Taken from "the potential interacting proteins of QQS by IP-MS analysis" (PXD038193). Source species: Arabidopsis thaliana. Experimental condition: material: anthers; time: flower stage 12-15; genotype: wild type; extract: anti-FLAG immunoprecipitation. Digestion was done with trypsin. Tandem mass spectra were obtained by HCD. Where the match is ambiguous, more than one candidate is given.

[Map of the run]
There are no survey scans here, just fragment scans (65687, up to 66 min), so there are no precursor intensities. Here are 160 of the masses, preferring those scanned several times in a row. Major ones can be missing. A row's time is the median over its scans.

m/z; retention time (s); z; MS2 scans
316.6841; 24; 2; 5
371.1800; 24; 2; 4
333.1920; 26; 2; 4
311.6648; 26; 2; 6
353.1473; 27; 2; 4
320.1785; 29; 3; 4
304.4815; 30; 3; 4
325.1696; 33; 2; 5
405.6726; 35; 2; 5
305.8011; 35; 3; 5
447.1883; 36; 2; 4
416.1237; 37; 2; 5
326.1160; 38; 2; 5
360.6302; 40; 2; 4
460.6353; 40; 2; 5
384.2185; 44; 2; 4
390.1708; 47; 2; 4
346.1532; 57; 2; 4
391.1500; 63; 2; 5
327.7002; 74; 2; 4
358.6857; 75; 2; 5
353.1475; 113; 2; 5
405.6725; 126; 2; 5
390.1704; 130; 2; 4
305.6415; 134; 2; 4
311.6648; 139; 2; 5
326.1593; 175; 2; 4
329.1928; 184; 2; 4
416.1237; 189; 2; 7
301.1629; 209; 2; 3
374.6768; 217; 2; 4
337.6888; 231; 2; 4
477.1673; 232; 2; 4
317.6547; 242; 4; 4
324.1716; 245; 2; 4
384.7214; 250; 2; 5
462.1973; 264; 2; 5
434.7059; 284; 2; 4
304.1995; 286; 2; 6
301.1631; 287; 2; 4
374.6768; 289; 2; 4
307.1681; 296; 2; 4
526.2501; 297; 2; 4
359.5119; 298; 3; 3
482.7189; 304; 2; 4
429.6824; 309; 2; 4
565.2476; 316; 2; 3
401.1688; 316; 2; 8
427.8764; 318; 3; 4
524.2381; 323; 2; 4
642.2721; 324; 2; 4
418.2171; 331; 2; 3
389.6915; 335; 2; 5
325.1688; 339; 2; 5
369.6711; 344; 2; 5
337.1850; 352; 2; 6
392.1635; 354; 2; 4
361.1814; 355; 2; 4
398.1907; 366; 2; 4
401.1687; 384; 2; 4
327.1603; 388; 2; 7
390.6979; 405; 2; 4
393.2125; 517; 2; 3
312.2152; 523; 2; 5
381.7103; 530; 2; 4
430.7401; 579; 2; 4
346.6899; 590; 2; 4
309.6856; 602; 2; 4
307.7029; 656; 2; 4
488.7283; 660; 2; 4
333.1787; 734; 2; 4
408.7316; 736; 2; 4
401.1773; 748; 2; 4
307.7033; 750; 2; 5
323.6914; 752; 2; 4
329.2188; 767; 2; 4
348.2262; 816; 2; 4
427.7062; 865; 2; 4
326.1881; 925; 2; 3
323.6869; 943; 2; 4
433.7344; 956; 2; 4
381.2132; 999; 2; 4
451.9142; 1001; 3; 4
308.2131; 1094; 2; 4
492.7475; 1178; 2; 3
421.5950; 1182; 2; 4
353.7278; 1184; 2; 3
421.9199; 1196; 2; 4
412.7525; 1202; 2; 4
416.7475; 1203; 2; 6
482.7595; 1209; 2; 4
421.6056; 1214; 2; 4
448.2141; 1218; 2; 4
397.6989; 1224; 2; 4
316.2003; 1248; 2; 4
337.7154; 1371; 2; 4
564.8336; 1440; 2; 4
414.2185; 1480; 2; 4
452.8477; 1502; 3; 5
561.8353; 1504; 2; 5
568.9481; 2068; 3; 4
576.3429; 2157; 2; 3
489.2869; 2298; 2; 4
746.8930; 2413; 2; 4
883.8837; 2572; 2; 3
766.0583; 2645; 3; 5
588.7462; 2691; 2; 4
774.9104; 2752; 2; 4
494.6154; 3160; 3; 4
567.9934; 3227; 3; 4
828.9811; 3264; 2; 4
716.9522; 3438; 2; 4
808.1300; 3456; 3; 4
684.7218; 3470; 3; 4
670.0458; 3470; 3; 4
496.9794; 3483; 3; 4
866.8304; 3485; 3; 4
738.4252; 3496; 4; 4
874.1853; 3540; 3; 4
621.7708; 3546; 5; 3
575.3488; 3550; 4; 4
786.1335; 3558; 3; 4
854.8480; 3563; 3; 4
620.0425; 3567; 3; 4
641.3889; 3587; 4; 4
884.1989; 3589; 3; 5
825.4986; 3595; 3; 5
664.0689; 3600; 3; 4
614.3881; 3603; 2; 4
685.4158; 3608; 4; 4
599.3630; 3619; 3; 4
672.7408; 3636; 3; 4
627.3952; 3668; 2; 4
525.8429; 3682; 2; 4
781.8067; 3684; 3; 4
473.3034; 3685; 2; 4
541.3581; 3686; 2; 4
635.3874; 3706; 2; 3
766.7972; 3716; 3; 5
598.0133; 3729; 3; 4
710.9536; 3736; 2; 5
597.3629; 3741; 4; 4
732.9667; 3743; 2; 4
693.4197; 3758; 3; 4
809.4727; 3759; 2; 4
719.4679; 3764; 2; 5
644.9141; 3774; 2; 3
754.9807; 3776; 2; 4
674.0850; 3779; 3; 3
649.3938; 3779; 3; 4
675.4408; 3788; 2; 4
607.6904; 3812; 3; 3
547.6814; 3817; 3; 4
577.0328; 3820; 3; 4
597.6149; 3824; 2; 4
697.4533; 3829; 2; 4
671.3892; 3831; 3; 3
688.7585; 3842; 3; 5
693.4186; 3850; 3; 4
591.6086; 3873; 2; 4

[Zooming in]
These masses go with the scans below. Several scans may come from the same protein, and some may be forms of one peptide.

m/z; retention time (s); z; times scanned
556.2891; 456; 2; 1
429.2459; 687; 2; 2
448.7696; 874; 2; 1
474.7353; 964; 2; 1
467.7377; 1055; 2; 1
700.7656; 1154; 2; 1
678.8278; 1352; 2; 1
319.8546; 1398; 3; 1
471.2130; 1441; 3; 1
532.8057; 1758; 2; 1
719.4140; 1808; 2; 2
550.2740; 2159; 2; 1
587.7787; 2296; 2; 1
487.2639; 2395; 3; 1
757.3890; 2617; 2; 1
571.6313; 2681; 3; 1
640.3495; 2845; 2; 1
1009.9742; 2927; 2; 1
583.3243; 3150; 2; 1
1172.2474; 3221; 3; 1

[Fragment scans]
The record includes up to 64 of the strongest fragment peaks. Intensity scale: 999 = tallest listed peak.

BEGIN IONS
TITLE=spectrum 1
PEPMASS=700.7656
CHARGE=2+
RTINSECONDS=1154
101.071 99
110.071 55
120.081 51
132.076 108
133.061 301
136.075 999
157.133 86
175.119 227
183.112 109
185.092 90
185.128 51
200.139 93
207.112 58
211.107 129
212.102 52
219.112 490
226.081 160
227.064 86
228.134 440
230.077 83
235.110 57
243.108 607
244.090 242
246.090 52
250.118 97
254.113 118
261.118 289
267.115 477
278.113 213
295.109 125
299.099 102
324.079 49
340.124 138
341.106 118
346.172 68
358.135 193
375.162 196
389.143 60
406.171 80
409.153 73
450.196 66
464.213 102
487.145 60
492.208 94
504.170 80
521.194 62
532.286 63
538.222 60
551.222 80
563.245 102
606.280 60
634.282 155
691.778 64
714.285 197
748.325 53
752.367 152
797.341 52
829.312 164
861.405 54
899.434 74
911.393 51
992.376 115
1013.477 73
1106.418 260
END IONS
Peptide: YMNYDYC(cam)TDR (firm, 99%)
Protein: Xyloglucan endotransglucosylase/hydrolase protein 3 (XTH3, Q9LJR7)
Fragment annotation: y1 = 175.119, y4 = 551.222, y5 = 714.285, y6 = 829.312, y7 = 992.376, y8 = 1106.418, b2 = 295.109, b3 = 409.153, a2 = 267.115, imm Y = 136.075

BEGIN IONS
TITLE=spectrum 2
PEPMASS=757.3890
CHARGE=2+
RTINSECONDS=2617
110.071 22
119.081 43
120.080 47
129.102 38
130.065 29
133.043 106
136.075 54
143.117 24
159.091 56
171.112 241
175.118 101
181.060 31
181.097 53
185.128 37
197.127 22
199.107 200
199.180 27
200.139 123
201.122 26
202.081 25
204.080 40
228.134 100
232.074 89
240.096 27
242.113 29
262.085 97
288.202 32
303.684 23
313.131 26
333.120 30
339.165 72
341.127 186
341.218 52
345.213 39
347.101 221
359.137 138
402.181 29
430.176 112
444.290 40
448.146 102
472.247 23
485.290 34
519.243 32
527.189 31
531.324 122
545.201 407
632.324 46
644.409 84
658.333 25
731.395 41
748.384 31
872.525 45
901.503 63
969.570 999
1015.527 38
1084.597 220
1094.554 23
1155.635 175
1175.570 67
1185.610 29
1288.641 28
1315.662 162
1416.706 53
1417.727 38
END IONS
Peptide: PTC(cam)ADPDLLSGVIR (firm, 99%)
Protein: Beta-D-xylosidase 4 (BXL4, Q9FLG1) (or a close relative)
Fragment annotation: y1 = 175.118, y2 = 288.202, y4 = 444.290, y5 = 531.324, y6 = 644.409, y8 = 872.525, y9 = 969.570, y9++ = 485.290, y10 = 1084.597, y11 = 1155.635, y12 = 1315.662, y12++ = 658.333, y13 = 1416.706, b2 = 199.107, b3 = 359.137, b4 = 430.176, b5 = 545.201, b2-H2O = 181.097, b3-H2O = 341.127, b5-H2O = 527.189, a2 = 171.112, a4 = 402.181, prec-H2O++ = 748.384, LS internal = 201.122, C(cam)A-CO internal = 204.080, C(cam)A internal = 232.074, TC(cam) internal = 262.085, TC(cam)A internal = 333.120, C(cam)AD internal = 347.101, TC(cam)AD internal = 448.146, imm C(cam) = 133.043

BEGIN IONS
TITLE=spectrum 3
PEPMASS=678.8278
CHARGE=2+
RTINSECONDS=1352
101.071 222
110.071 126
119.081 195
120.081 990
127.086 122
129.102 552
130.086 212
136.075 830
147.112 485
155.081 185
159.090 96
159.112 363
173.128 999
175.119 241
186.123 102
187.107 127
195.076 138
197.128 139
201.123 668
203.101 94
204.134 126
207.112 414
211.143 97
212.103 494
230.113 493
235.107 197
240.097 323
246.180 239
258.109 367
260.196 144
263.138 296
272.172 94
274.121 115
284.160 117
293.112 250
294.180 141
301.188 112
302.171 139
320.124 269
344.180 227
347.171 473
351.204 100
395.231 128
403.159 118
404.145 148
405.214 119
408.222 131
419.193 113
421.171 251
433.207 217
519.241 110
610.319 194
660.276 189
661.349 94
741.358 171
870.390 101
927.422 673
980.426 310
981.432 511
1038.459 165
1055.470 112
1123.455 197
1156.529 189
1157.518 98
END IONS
Peptide: SLTQGEMSQTFK (firm, 99%)
Protein: S-(+)-linalool synthase, chloroplastic (TPS14, Q84UV0)
Fragment annotation: y1 = 147.112, y2 = 294.180, y3 = 395.231, y5 = 610.319, y6 = 741.358, y7 = 870.390, y8 = 927.422, y9 = 1055.470, y10 = 1156.529, b2 = 201.123, b3 = 302.171, y1-H2O = 129.102, y1-NH3 = 130.086, y9-NH3 = 1038.459, y9-H2O++ = 519.241, b3-H2O = 284.160, a2 = 173.128, imm Q = 101.071, imm F = 120.081

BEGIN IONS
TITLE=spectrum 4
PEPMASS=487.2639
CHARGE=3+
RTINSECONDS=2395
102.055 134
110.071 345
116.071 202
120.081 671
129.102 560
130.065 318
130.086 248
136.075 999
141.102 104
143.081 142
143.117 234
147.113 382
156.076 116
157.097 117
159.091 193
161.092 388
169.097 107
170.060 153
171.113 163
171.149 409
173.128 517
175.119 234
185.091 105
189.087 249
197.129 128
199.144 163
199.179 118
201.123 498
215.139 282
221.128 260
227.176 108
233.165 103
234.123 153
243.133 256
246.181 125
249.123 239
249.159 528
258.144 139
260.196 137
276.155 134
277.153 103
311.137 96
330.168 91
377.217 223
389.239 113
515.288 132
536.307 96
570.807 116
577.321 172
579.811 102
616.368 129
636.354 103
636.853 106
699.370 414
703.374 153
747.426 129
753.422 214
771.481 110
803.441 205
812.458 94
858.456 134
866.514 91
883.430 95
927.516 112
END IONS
Peptide: TSLEYLHELNIK (firm, 99%)
Protein: S-(+)-linalool synthase, chloroplastic (TPS14, Q84UV0)
Fragment annotation: y1 = 147.113, y2 = 260.196, y5 = 616.368, y6 = 753.422, y6++ = 377.217, y7 = 866.514, y8++ = 515.288, y9++ = 579.811, y10++ = 636.354, b2 = 189.087, y1-H2O = 129.102, y1-NH3 = 130.086, y9-H2O++ = 570.807, a2 = 161.092, SLE internal = 330.168, imm E = 102.055, imm H = 110.071, imm Y = 136.075, y10++ M+1 = 636.853

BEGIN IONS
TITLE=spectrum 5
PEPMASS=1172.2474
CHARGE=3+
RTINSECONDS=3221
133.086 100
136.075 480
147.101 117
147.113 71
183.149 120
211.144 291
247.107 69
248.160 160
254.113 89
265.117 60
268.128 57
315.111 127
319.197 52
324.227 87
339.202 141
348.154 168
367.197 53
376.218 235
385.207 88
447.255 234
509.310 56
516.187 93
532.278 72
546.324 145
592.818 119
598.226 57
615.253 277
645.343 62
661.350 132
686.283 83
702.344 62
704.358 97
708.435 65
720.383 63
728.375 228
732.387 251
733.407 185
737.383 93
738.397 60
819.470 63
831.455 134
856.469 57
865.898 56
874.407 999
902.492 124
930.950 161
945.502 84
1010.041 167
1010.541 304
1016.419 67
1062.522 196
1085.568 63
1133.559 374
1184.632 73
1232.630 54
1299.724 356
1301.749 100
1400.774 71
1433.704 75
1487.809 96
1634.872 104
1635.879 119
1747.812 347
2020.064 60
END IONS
Peptide: YTTPLQGLAGTVSTTYLPGC(cam)SNVAC(cam)AVADVAGATK (firm, 99%)
Protein: Beta-D-xylosidase 4 (BXL4, Q9FLG1)
Fragment annotation: y1 = 147.113, y2 = 248.160, y3 = 319.197, y4 = 376.218, y5 = 447.255, y6 = 546.324, y7 = 661.350, y8 = 732.387, y9 = 831.455, y10 = 902.492, y11 = 1062.522, y12 = 1133.559, y13 = 1232.630, y15 = 1433.704, y18 = 1747.812, y18++ = 874.407, y19++ = 930.950, b2 = 265.117, b6 = 704.358, b9 = 945.502, y18-NH3++ = 865.898, b2-H2O = 247.107, b3-H2O = 348.154, b11-H2O = 1085.568, b12-H2O = 1184.632, PGC(cam) internal = 315.111, PLQ internal = 339.202, VADV internal = 385.207, PLQGL internal = 509.310, PGC(cam)SN internal = 516.187, PGC(cam)SNV internal = 615.253, imm Y = 136.075
Likely also present: LPIPSTVFSTPGALIDSGTVITR, 2+, precursor 1171.65. Ions: b2 = 211.144, b3 = 324.227, y13 = 1299.724, y14 = 1400.774, y15 = 1487.809, y16 = 1634.872

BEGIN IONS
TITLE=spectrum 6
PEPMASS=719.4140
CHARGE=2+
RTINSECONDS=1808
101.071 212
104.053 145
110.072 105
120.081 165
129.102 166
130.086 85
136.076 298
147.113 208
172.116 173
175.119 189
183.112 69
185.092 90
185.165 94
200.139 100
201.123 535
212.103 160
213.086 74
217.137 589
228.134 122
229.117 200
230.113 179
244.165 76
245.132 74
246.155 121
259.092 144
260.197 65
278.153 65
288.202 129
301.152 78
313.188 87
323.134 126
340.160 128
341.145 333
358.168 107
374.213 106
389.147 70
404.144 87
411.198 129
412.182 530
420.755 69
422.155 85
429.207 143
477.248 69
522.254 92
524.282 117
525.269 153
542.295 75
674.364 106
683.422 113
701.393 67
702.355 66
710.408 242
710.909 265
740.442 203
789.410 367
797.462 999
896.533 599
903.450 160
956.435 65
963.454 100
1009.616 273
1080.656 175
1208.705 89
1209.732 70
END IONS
Peptide: QTQALVGGPLVQAR (firm, 99%)
Protein: Chloroplastic import inner membrane translocase subunit HP30-2 (HP30-2, Q9FLT9)
Fragment annotation: y1 = 175.119, y2 = 246.155, y3 = 374.213, y6 = 683.422, y7 = 740.442, y8 = 797.462, y9 = 896.533, y10 = 1009.616, y11 = 1080.656, y12 = 1208.705, b2 = 230.113, b3 = 358.168, b4 = 429.207, b5 = 542.295, b2-H2O = 212.103, b2-NH3 = 213.086, b3-H2O = 340.160, b3-NH3 = 341.145, b4-H2O = 411.198, b4-NH3 = 412.182, b5-H2O = 524.282, b5-NH3 = 525.269, a1 = 101.071, prec-H2O++ = 710.408, prec-NH3++ = 710.909, VQ-CO internal = 200.139, VQ internal = 228.134, TQA internal = 301.152, QAL internal = 313.188

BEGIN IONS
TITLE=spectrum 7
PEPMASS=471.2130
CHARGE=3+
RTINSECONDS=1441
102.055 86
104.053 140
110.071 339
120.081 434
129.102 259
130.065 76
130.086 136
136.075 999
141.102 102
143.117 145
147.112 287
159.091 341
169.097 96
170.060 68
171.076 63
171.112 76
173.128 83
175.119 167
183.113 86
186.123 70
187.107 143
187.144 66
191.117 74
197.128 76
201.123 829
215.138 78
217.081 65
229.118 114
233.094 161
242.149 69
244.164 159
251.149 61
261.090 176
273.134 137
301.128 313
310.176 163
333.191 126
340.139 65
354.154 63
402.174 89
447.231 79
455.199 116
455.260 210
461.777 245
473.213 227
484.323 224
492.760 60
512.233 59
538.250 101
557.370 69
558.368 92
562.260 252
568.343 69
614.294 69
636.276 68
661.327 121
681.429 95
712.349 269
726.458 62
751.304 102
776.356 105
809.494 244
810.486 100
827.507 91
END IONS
Peptide: HYTAYDVDNWK (firm, 99%)
Protein: Beta-D-xylosidase 4 (BXL4, Q9FLG1)
Fragment annotation: y1 = 147.112, y2 = 333.191, y3 = 447.231, y4 = 562.260, y5 = 661.327, y6 = 776.356, b2 = 301.128, b3 = 402.174, b4 = 473.213, b5 = 636.276, b6 = 751.304, y1-H2O = 129.102, y1-NH3 = 130.086, b4-H2O = 455.199, a2 = 273.134, imm H = 110.071, imm Y = 136.075, imm W = 159.091

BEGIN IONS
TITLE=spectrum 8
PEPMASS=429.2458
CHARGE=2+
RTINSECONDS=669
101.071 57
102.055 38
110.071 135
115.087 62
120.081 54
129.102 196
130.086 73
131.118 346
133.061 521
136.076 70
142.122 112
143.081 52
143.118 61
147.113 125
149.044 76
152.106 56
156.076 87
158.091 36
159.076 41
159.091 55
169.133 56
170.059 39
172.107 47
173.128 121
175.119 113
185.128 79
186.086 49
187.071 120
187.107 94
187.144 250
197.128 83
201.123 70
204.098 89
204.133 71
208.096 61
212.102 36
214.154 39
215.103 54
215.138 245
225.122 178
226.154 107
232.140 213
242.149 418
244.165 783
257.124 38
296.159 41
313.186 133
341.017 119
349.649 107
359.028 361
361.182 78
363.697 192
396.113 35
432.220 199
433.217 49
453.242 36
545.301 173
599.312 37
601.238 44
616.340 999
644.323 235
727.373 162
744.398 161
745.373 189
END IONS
Peptide: IQALAEGR (firm, 99%)
Protein: ADP-ribosylation factor GTPase-activating protein AGD7 (AGD7, O80925) (or a close relative)
Fragment annotation: y1 = 175.119, y2 = 232.140, y3 = 361.182, y4 = 432.220, y5 = 545.301, y6 = 616.340, y7 = 744.398, b2 = 242.149, b3 = 313.186, y1-NH3 = 158.091, y6-NH3 = 599.312, y7-NH3 = 727.373, y7-H2O++ = 363.697, b2-NH3 = 225.122, b3-NH3 = 296.159, a2 = 214.154, imm Q = 101.071, imm E = 102.055

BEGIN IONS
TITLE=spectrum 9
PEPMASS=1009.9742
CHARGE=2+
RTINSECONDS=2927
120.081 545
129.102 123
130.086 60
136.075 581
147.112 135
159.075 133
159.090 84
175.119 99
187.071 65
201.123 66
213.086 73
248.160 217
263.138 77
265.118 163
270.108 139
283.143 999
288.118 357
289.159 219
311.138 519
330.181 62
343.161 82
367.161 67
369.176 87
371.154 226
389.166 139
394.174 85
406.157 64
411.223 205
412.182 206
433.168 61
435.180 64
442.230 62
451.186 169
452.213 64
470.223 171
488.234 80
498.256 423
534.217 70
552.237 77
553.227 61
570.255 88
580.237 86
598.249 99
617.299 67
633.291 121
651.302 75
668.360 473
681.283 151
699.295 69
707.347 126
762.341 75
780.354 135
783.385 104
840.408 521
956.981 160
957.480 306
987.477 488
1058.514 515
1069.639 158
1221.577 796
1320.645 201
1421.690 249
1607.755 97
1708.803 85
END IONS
Peptide: FYTGETVYAFGDGLSYTK (firm, 99%)
Protein: Beta-D-xylosidase 4 (BXL4, Q9FLG1)
Fragment annotation: y1 = 147.112, y2 = 248.160, y3 = 411.223, y4 = 498.256, y6 = 668.360, y7 = 783.385, y8 = 840.408, y9 = 987.477, y10 = 1058.514, y11 = 1221.577, y12 = 1320.645, y13 = 1421.690, y15 = 1607.755, y16 = 1708.803, b2 = 311.138, b3 = 412.182, b5 = 598.249, b6 = 699.295, y1-H2O = 129.102, y1-NH3 = 130.086, b3-H2O = 394.174, b5-H2O = 580.237, b6-H2O = 681.283, b7-H2O = 780.354, a2 = 283.143, a5 = 570.255, TG internal = 159.075, GE internal = 187.071, TV internal = 201.123, VY internal = 263.138, YT internal = 265.118, TGE-H2O internal = 270.108, TGE internal = 288.118, GDGL internal = 343.161, TGET internal = 389.166, imm F = 120.081, imm Y = 136.075

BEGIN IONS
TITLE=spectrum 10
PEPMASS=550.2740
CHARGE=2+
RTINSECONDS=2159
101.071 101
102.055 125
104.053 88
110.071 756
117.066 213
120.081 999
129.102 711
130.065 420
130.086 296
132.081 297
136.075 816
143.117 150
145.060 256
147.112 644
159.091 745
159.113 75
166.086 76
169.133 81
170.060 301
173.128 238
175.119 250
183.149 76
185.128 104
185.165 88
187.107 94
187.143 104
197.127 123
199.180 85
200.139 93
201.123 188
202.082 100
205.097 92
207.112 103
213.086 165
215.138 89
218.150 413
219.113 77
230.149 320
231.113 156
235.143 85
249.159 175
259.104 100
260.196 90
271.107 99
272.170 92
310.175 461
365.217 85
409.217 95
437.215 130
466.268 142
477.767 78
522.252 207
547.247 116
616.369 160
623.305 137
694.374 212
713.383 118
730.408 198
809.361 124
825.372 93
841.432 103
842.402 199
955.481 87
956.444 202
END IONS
Peptide: SGGGFDITFAK (firm, 99%)
Protein: Beta-D-xylosidase 4 (BXL4, Q9FLG1) (or a close relative)
Fragment annotation: y1 = 147.112, y2 = 218.150, y3 = 365.217, y4 = 466.268, y6 = 694.374, y9 = 955.481, b2 = 145.060, b3 = 202.082, b4 = 259.104, y1-H2O = 129.102, y1-NH3 = 130.086, y2-H2O = 200.139, y2-NH3 = 201.123, a2 = 117.066, imm F = 120.081

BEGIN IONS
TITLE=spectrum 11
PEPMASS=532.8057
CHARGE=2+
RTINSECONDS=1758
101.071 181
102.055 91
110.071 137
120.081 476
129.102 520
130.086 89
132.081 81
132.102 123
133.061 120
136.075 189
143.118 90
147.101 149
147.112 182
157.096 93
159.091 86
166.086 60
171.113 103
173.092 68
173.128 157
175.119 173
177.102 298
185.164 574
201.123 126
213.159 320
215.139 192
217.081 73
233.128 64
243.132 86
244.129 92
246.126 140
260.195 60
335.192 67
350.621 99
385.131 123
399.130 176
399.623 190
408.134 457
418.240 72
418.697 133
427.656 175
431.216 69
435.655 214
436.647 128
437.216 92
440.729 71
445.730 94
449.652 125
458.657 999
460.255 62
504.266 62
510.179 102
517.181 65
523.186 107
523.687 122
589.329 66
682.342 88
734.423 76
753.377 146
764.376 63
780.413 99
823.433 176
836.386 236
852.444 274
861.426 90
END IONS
Peptide: LVVAEFATSK (firm, 99%)
Protein: Thioredoxin-like protein CDSP32, chloroplastic (CDSP32, Q9SGS4)
Fragment annotation: y1 = 147.112, y3 = 335.192, y6 = 682.342, y7 = 753.377, y8 = 852.444, b2 = 213.159, y1-H2O = 129.102, y1-NH3 = 130.086, a2 = 185.164, imm E = 102.055, imm F = 120.081

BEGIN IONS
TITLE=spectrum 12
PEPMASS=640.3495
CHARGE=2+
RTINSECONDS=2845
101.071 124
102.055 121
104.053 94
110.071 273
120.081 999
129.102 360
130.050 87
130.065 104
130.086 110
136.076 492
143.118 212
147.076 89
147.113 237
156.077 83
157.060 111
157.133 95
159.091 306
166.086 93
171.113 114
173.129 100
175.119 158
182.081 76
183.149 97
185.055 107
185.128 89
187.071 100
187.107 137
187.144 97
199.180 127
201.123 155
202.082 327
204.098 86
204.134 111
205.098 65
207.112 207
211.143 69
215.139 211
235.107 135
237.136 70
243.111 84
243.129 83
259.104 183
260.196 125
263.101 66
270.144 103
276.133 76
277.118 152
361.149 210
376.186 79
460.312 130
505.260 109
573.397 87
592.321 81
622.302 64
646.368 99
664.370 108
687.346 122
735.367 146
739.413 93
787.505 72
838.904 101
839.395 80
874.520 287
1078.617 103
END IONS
Peptide: SNGFSDVITVLK (firm, 99%)
Protein: Probable protein arginine N-methyltransferase 1.2 (PRMT12, O82210)
Fragment annotation: y1 = 147.113, y2 = 260.196, y4 = 460.312, y5 = 573.397, y8 = 874.520, y10 = 1078.617, b2 = 202.082, b3 = 259.104, y1-H2O = 129.102, y1-NH3 = 130.086, b2-NH3 = 185.055, imm F = 120.081

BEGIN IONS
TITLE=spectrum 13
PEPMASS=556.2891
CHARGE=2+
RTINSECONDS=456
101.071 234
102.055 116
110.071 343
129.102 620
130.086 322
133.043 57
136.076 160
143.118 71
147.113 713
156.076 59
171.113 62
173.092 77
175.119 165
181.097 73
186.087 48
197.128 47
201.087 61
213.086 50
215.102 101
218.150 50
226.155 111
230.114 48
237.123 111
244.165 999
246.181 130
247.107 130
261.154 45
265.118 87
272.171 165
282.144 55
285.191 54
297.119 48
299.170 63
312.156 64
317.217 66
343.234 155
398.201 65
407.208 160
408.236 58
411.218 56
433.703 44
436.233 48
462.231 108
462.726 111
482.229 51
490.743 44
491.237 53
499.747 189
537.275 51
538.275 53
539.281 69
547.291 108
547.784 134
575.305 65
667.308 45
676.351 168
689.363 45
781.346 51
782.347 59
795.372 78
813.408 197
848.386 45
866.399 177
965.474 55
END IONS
Peptide: LGQHTEEAVK (firm, 99%)
Protein: Beta-D-xylosidase 4 (BXL4, Q9FLG1)
Fragment annotation: y1 = 147.113, y2 = 246.181, y3 = 317.217, y5 = 575.305, y6 = 676.351, y7 = 813.408, y7++ = 407.208, y9++ = 499.747, b2 = 171.113, b3 = 299.170, b4 = 436.233, b5 = 537.275, b8 = 866.399, b8++ = 433.703, b9 = 965.474, y1-H2O = 129.102, y1-NH3 = 130.086, y7-H2O++ = 398.201, y8-H2O++ = 462.231, y8-NH3++ = 462.726, y9-H2O++ = 490.743, y9-NH3++ = 491.237, b3-NH3 = 282.144, b8-H2O = 848.386, a2 = 143.118, a4 = 408.236, EA-CO internal = 173.092, GQ internal = 186.087, EA internal = 201.087, imm Q = 101.071, imm E = 102.055, imm H = 110.071

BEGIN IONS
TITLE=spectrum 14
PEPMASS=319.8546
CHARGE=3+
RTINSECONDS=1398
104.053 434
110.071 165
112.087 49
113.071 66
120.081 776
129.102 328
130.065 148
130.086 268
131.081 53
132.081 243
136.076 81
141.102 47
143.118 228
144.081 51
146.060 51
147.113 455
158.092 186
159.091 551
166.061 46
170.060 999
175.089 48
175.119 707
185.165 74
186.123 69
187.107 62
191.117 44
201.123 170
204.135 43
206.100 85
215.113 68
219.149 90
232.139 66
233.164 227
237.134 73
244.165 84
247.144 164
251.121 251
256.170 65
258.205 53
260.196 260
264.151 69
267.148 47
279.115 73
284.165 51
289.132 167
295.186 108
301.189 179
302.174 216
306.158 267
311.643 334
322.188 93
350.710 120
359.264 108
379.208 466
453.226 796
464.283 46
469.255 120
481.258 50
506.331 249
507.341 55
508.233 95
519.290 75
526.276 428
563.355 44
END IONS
Peptide: GTVHVFGLK (firm, 98%)
Protein: Autophagy-related protein 18a (ATG18A, Q93VB2)
Fragment annotation: y1 = 147.113, y2 = 260.196, y4 = 464.283, y5 = 563.355, y6++ = 350.710, y1-H2O = 129.102, y1-NH3 = 130.086, a2 = 131.081, imm H = 110.071, imm F = 120.081

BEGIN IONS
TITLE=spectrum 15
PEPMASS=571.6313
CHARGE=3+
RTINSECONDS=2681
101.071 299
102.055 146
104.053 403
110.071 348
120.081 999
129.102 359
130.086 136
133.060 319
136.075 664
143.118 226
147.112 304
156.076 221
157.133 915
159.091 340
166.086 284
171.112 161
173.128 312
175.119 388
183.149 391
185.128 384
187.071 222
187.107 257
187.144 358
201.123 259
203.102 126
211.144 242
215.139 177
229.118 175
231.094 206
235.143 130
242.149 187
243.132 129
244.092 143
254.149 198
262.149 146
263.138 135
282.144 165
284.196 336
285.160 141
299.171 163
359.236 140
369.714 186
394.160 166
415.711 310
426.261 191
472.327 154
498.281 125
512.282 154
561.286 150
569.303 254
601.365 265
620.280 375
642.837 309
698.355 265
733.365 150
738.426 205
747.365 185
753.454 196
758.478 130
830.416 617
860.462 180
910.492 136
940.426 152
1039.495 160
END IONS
Peptide: EGLQFNGDLHEIALR picked at isotope +1 (firm, 99%)
Protein: S-(+)-linalool synthase, chloroplastic (TPS14, Q84UV0)
Fragment annotation: y1 = 175.119, y3 = 359.236, y4 = 472.327, y5 = 601.365, y6 = 738.426, y6++ = 369.714, y7++ = 426.261, y9++ = 512.282, y10++ = 569.303, y11++ = 642.837, b2 = 187.071, y12-NH3++ = 698.355, b3-H2O = 282.144, a1 = 102.055, GLQ internal = 299.171, imm Q = 101.071, imm H = 110.071, imm F = 120.081

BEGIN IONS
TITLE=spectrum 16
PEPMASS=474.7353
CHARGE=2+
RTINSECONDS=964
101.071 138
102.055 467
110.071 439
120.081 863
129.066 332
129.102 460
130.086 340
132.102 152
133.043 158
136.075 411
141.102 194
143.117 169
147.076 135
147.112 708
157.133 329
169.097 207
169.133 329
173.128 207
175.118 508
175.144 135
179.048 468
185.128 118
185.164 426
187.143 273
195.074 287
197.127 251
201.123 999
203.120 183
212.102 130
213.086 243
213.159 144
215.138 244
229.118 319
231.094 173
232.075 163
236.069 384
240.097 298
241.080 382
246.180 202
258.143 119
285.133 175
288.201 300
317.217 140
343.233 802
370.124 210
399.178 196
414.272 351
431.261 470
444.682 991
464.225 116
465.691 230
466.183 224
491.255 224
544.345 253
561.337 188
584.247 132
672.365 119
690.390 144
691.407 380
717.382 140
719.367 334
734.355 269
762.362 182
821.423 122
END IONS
Peptide: EEEFAPVK (firm, 99%)
Protein: UDP-N-acetylglucosamine diphosphorylase 2 (GLCNAC1PUT2, O64765) (or a close relative)
Fragment annotation: y1 = 147.112, y2 = 246.180, y3 = 343.233, y4 = 414.272, y5 = 561.337, y1-H2O = 129.102, y1-NH3 = 130.086, y6-H2O = 672.365, b2-H2O = 241.080, b3-H2O = 370.124, a1 = 102.055, a2 = 231.094, imm F = 120.081

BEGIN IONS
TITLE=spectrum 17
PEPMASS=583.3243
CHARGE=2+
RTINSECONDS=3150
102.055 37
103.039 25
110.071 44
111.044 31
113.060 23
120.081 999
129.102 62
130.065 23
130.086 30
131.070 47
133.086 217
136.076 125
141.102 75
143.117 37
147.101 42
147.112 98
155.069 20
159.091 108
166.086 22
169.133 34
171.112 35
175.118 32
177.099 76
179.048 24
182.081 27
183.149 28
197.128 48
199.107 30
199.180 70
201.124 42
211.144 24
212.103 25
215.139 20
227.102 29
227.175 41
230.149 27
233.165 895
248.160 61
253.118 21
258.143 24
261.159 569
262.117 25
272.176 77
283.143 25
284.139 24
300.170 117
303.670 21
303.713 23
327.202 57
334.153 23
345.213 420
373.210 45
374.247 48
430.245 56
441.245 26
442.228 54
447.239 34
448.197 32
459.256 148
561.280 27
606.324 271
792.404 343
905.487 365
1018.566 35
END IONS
Peptide: FLLWFNPTK (firm, 99%)
Protein: Xyloglucan endotransglucosylase/hydrolase protein 3 (XTH3, Q9LJR7)
Fragment annotation: y1 = 147.112, y2 = 248.160, y3 = 345.213, y4 = 459.256, y5 = 606.324, y6 = 792.404, y7 = 905.487, y8 = 1018.566, b2 = 261.159, b3 = 374.247, y1-H2O = 129.102, y1-NH3 = 130.086, y2-H2O = 230.149, y3-H2O = 327.202, y4-H2O = 441.245, y4-NH3 = 442.228, a2 = 233.165, PT-CO internal = 171.112, PT internal = 199.107, LL-CO internal = 199.180, NP internal = 212.103, LL internal = 227.175, FN internal = 262.117, LW-CO internal = 272.176, LW internal = 300.170, WF internal = 334.153, LWF internal = 447.239, WFN internal = 448.197, LWFN internal = 561.280, imm F = 120.081, imm W = 159.091

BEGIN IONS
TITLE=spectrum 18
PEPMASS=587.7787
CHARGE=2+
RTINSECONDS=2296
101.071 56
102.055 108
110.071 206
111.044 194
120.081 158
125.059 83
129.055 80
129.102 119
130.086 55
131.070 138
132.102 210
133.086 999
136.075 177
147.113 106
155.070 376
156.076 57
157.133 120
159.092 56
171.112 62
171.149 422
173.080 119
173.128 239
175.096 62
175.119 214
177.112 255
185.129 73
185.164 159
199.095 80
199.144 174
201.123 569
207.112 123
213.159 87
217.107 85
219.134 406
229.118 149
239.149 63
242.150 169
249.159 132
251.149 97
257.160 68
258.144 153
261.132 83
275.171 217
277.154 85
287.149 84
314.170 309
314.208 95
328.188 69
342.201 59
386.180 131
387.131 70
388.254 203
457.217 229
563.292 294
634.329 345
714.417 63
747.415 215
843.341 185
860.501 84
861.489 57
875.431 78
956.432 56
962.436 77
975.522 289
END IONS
Peptide: TFHAPC(cam)EISL (firm, 99%)
Protein: UDP-N-acetylglucosamine diphosphorylase 2 (GLCNAC1PUT2, O64765) (or a close relative)
Fragment annotation: y1 = 132.102, y2 = 219.134, b3 = 386.180, b4 = 457.217, b7 = 843.341, b8 = 956.432, y2-H2O = 201.123, y3-H2O = 314.208, PC(cam)E internal = 387.131, imm E = 102.055, imm H = 110.071, imm F = 120.081

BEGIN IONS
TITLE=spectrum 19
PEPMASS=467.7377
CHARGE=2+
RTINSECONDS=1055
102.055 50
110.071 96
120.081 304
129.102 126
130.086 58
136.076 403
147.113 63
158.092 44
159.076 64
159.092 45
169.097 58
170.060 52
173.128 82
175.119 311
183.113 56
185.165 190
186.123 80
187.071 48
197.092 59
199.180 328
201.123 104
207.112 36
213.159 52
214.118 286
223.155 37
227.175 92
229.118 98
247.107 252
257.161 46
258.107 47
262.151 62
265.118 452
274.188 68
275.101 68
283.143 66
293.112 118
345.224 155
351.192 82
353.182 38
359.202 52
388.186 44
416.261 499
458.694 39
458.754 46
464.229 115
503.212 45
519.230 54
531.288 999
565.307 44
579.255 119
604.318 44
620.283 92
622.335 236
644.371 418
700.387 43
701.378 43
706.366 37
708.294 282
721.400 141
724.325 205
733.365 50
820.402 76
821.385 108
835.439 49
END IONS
Peptide: LLEDMASR (firm, 99%)
Protein: UDP-N-acetylglucosamine diphosphorylase 2 (GLCNAC1PUT2, O64765) (or a close relative)
Fragment annotation: y1 = 175.119, y2 = 262.151, y4 = 464.229, y5 = 579.255, y6 = 708.294, y7 = 821.385, b2 = 227.175, y1-NH3 = 158.092, a2 = 199.180, imm E = 102.055

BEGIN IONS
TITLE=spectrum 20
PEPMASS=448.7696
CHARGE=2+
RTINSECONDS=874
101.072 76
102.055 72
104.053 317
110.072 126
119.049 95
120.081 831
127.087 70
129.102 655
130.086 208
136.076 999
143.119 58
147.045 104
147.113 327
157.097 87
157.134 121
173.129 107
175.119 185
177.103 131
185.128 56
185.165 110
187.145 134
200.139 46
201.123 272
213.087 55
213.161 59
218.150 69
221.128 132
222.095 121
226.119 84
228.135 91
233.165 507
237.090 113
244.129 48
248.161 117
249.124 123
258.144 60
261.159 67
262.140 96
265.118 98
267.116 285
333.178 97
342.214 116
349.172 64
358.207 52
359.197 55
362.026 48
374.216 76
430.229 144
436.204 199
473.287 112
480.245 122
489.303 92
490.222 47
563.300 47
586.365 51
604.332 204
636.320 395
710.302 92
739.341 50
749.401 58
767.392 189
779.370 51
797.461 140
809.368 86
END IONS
Compared with scan 6, the neutral mass is about 541.29 Da lighter. Shared peaks include that scan's y1, y3 and y8.
Peptide: VGGPLVQAR (good, 90%)
Protein: Chloroplastic import inner membrane translocase subunit HP30-2 (HP30-2, Q9FLT9)
Fragment annotation: y1 = 175.119, y3 = 374.216, y4 = 473.287, y5 = 586.365, y6++ = 342.214, y8 = 797.461, b2 = 157.097, a2 = 129.102, imm Q = 101.072

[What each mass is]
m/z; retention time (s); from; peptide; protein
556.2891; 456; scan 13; LGQHTEEAVK; BXL4
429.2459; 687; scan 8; IQALAEGR; AGD7 (or a close relative)
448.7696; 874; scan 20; VGGPLVQAR; HP30-2
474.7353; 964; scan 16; EEEFAPVK; GLCNAC1PUT2 (or a close relative)
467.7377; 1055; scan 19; LLEDMASR; GLCNAC1PUT2 (or a close relative)
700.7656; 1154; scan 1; YMNYDYC(cam)TDR; XTH3
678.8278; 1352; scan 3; SLTQGEMSQTFK; TPS14
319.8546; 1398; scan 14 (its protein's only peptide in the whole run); GTVHVFGLK; ATG18A (rests on one peptide)
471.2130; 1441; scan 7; HYTAYDVDNWK; BXL4
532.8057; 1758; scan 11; LVVAEFATSK; CDSP32
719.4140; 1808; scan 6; QTQALVGGPLVQAR; HP30-2
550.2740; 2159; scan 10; SGGGFDITFAK; BXL4 (or a close relative)
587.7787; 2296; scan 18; TFHAPC(cam)EISL; GLCNAC1PUT2 (or a close relative)
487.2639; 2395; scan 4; TSLEYLHELNIK; TPS14
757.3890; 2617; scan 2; PTC(cam)ADPDLLSGVIR; BXL4 (or a close relative)
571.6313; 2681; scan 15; EGLQFNGDLHEIALR picked at isotope +1; TPS14
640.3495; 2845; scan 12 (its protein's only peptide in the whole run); SNGFSDVITVLK; PRMT12 (rests on one peptide)
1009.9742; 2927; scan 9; FYTGETVYAFGDGLSYTK; BXL4
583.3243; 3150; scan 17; FLLWFNPTK; XTH3
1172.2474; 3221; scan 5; YTTPLQGLAGTVSTTYLPGC(cam)SNVAC(cam)AVADVAGATK; BXL4

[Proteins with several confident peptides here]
- Scans 1 and 17: 2 peptides of Xyloglucan endotransglucosylase/hydrolase protein 3 (XTH3, Q9LJR7). These scans cover residues 141-149 and 270-279 of its 290 residues.
- Scans 2, 5, 7, 9, 10 and 13: 6 peptides of Beta-D-xylosidase 4 (BXL4, Q9FLG1). These scans cover residues 226-236, 283-296, 345-354, 457-491, 546-556 and 627-644 of its 784 residues. 2 of the peptides could also come from a close relative.
- Scans 3, 4 and 15: 3 peptides of S-(+)-linalool synthase, chloroplastic (TPS14, Q84UV0). These scans cover residues 66-77, 123-137 and 268-279 of its 569 residues.
- Scans 6 and 20: 2 peptides of Chloroplastic import inner membrane translocase subunit HP30-2 (HP30-2, Q9FLT9). These scans cover residues 94-107 of its 259 residues.
- Scans 16, 18 and 19: 3 peptides of UDP-N-acetylglucosamine diphosphorylase 2 (GLCNAC1PUT2, O64765). These scans cover residues 262-269, 422-429 and 493-502 of its 502 residues. Each could also come from a close relative.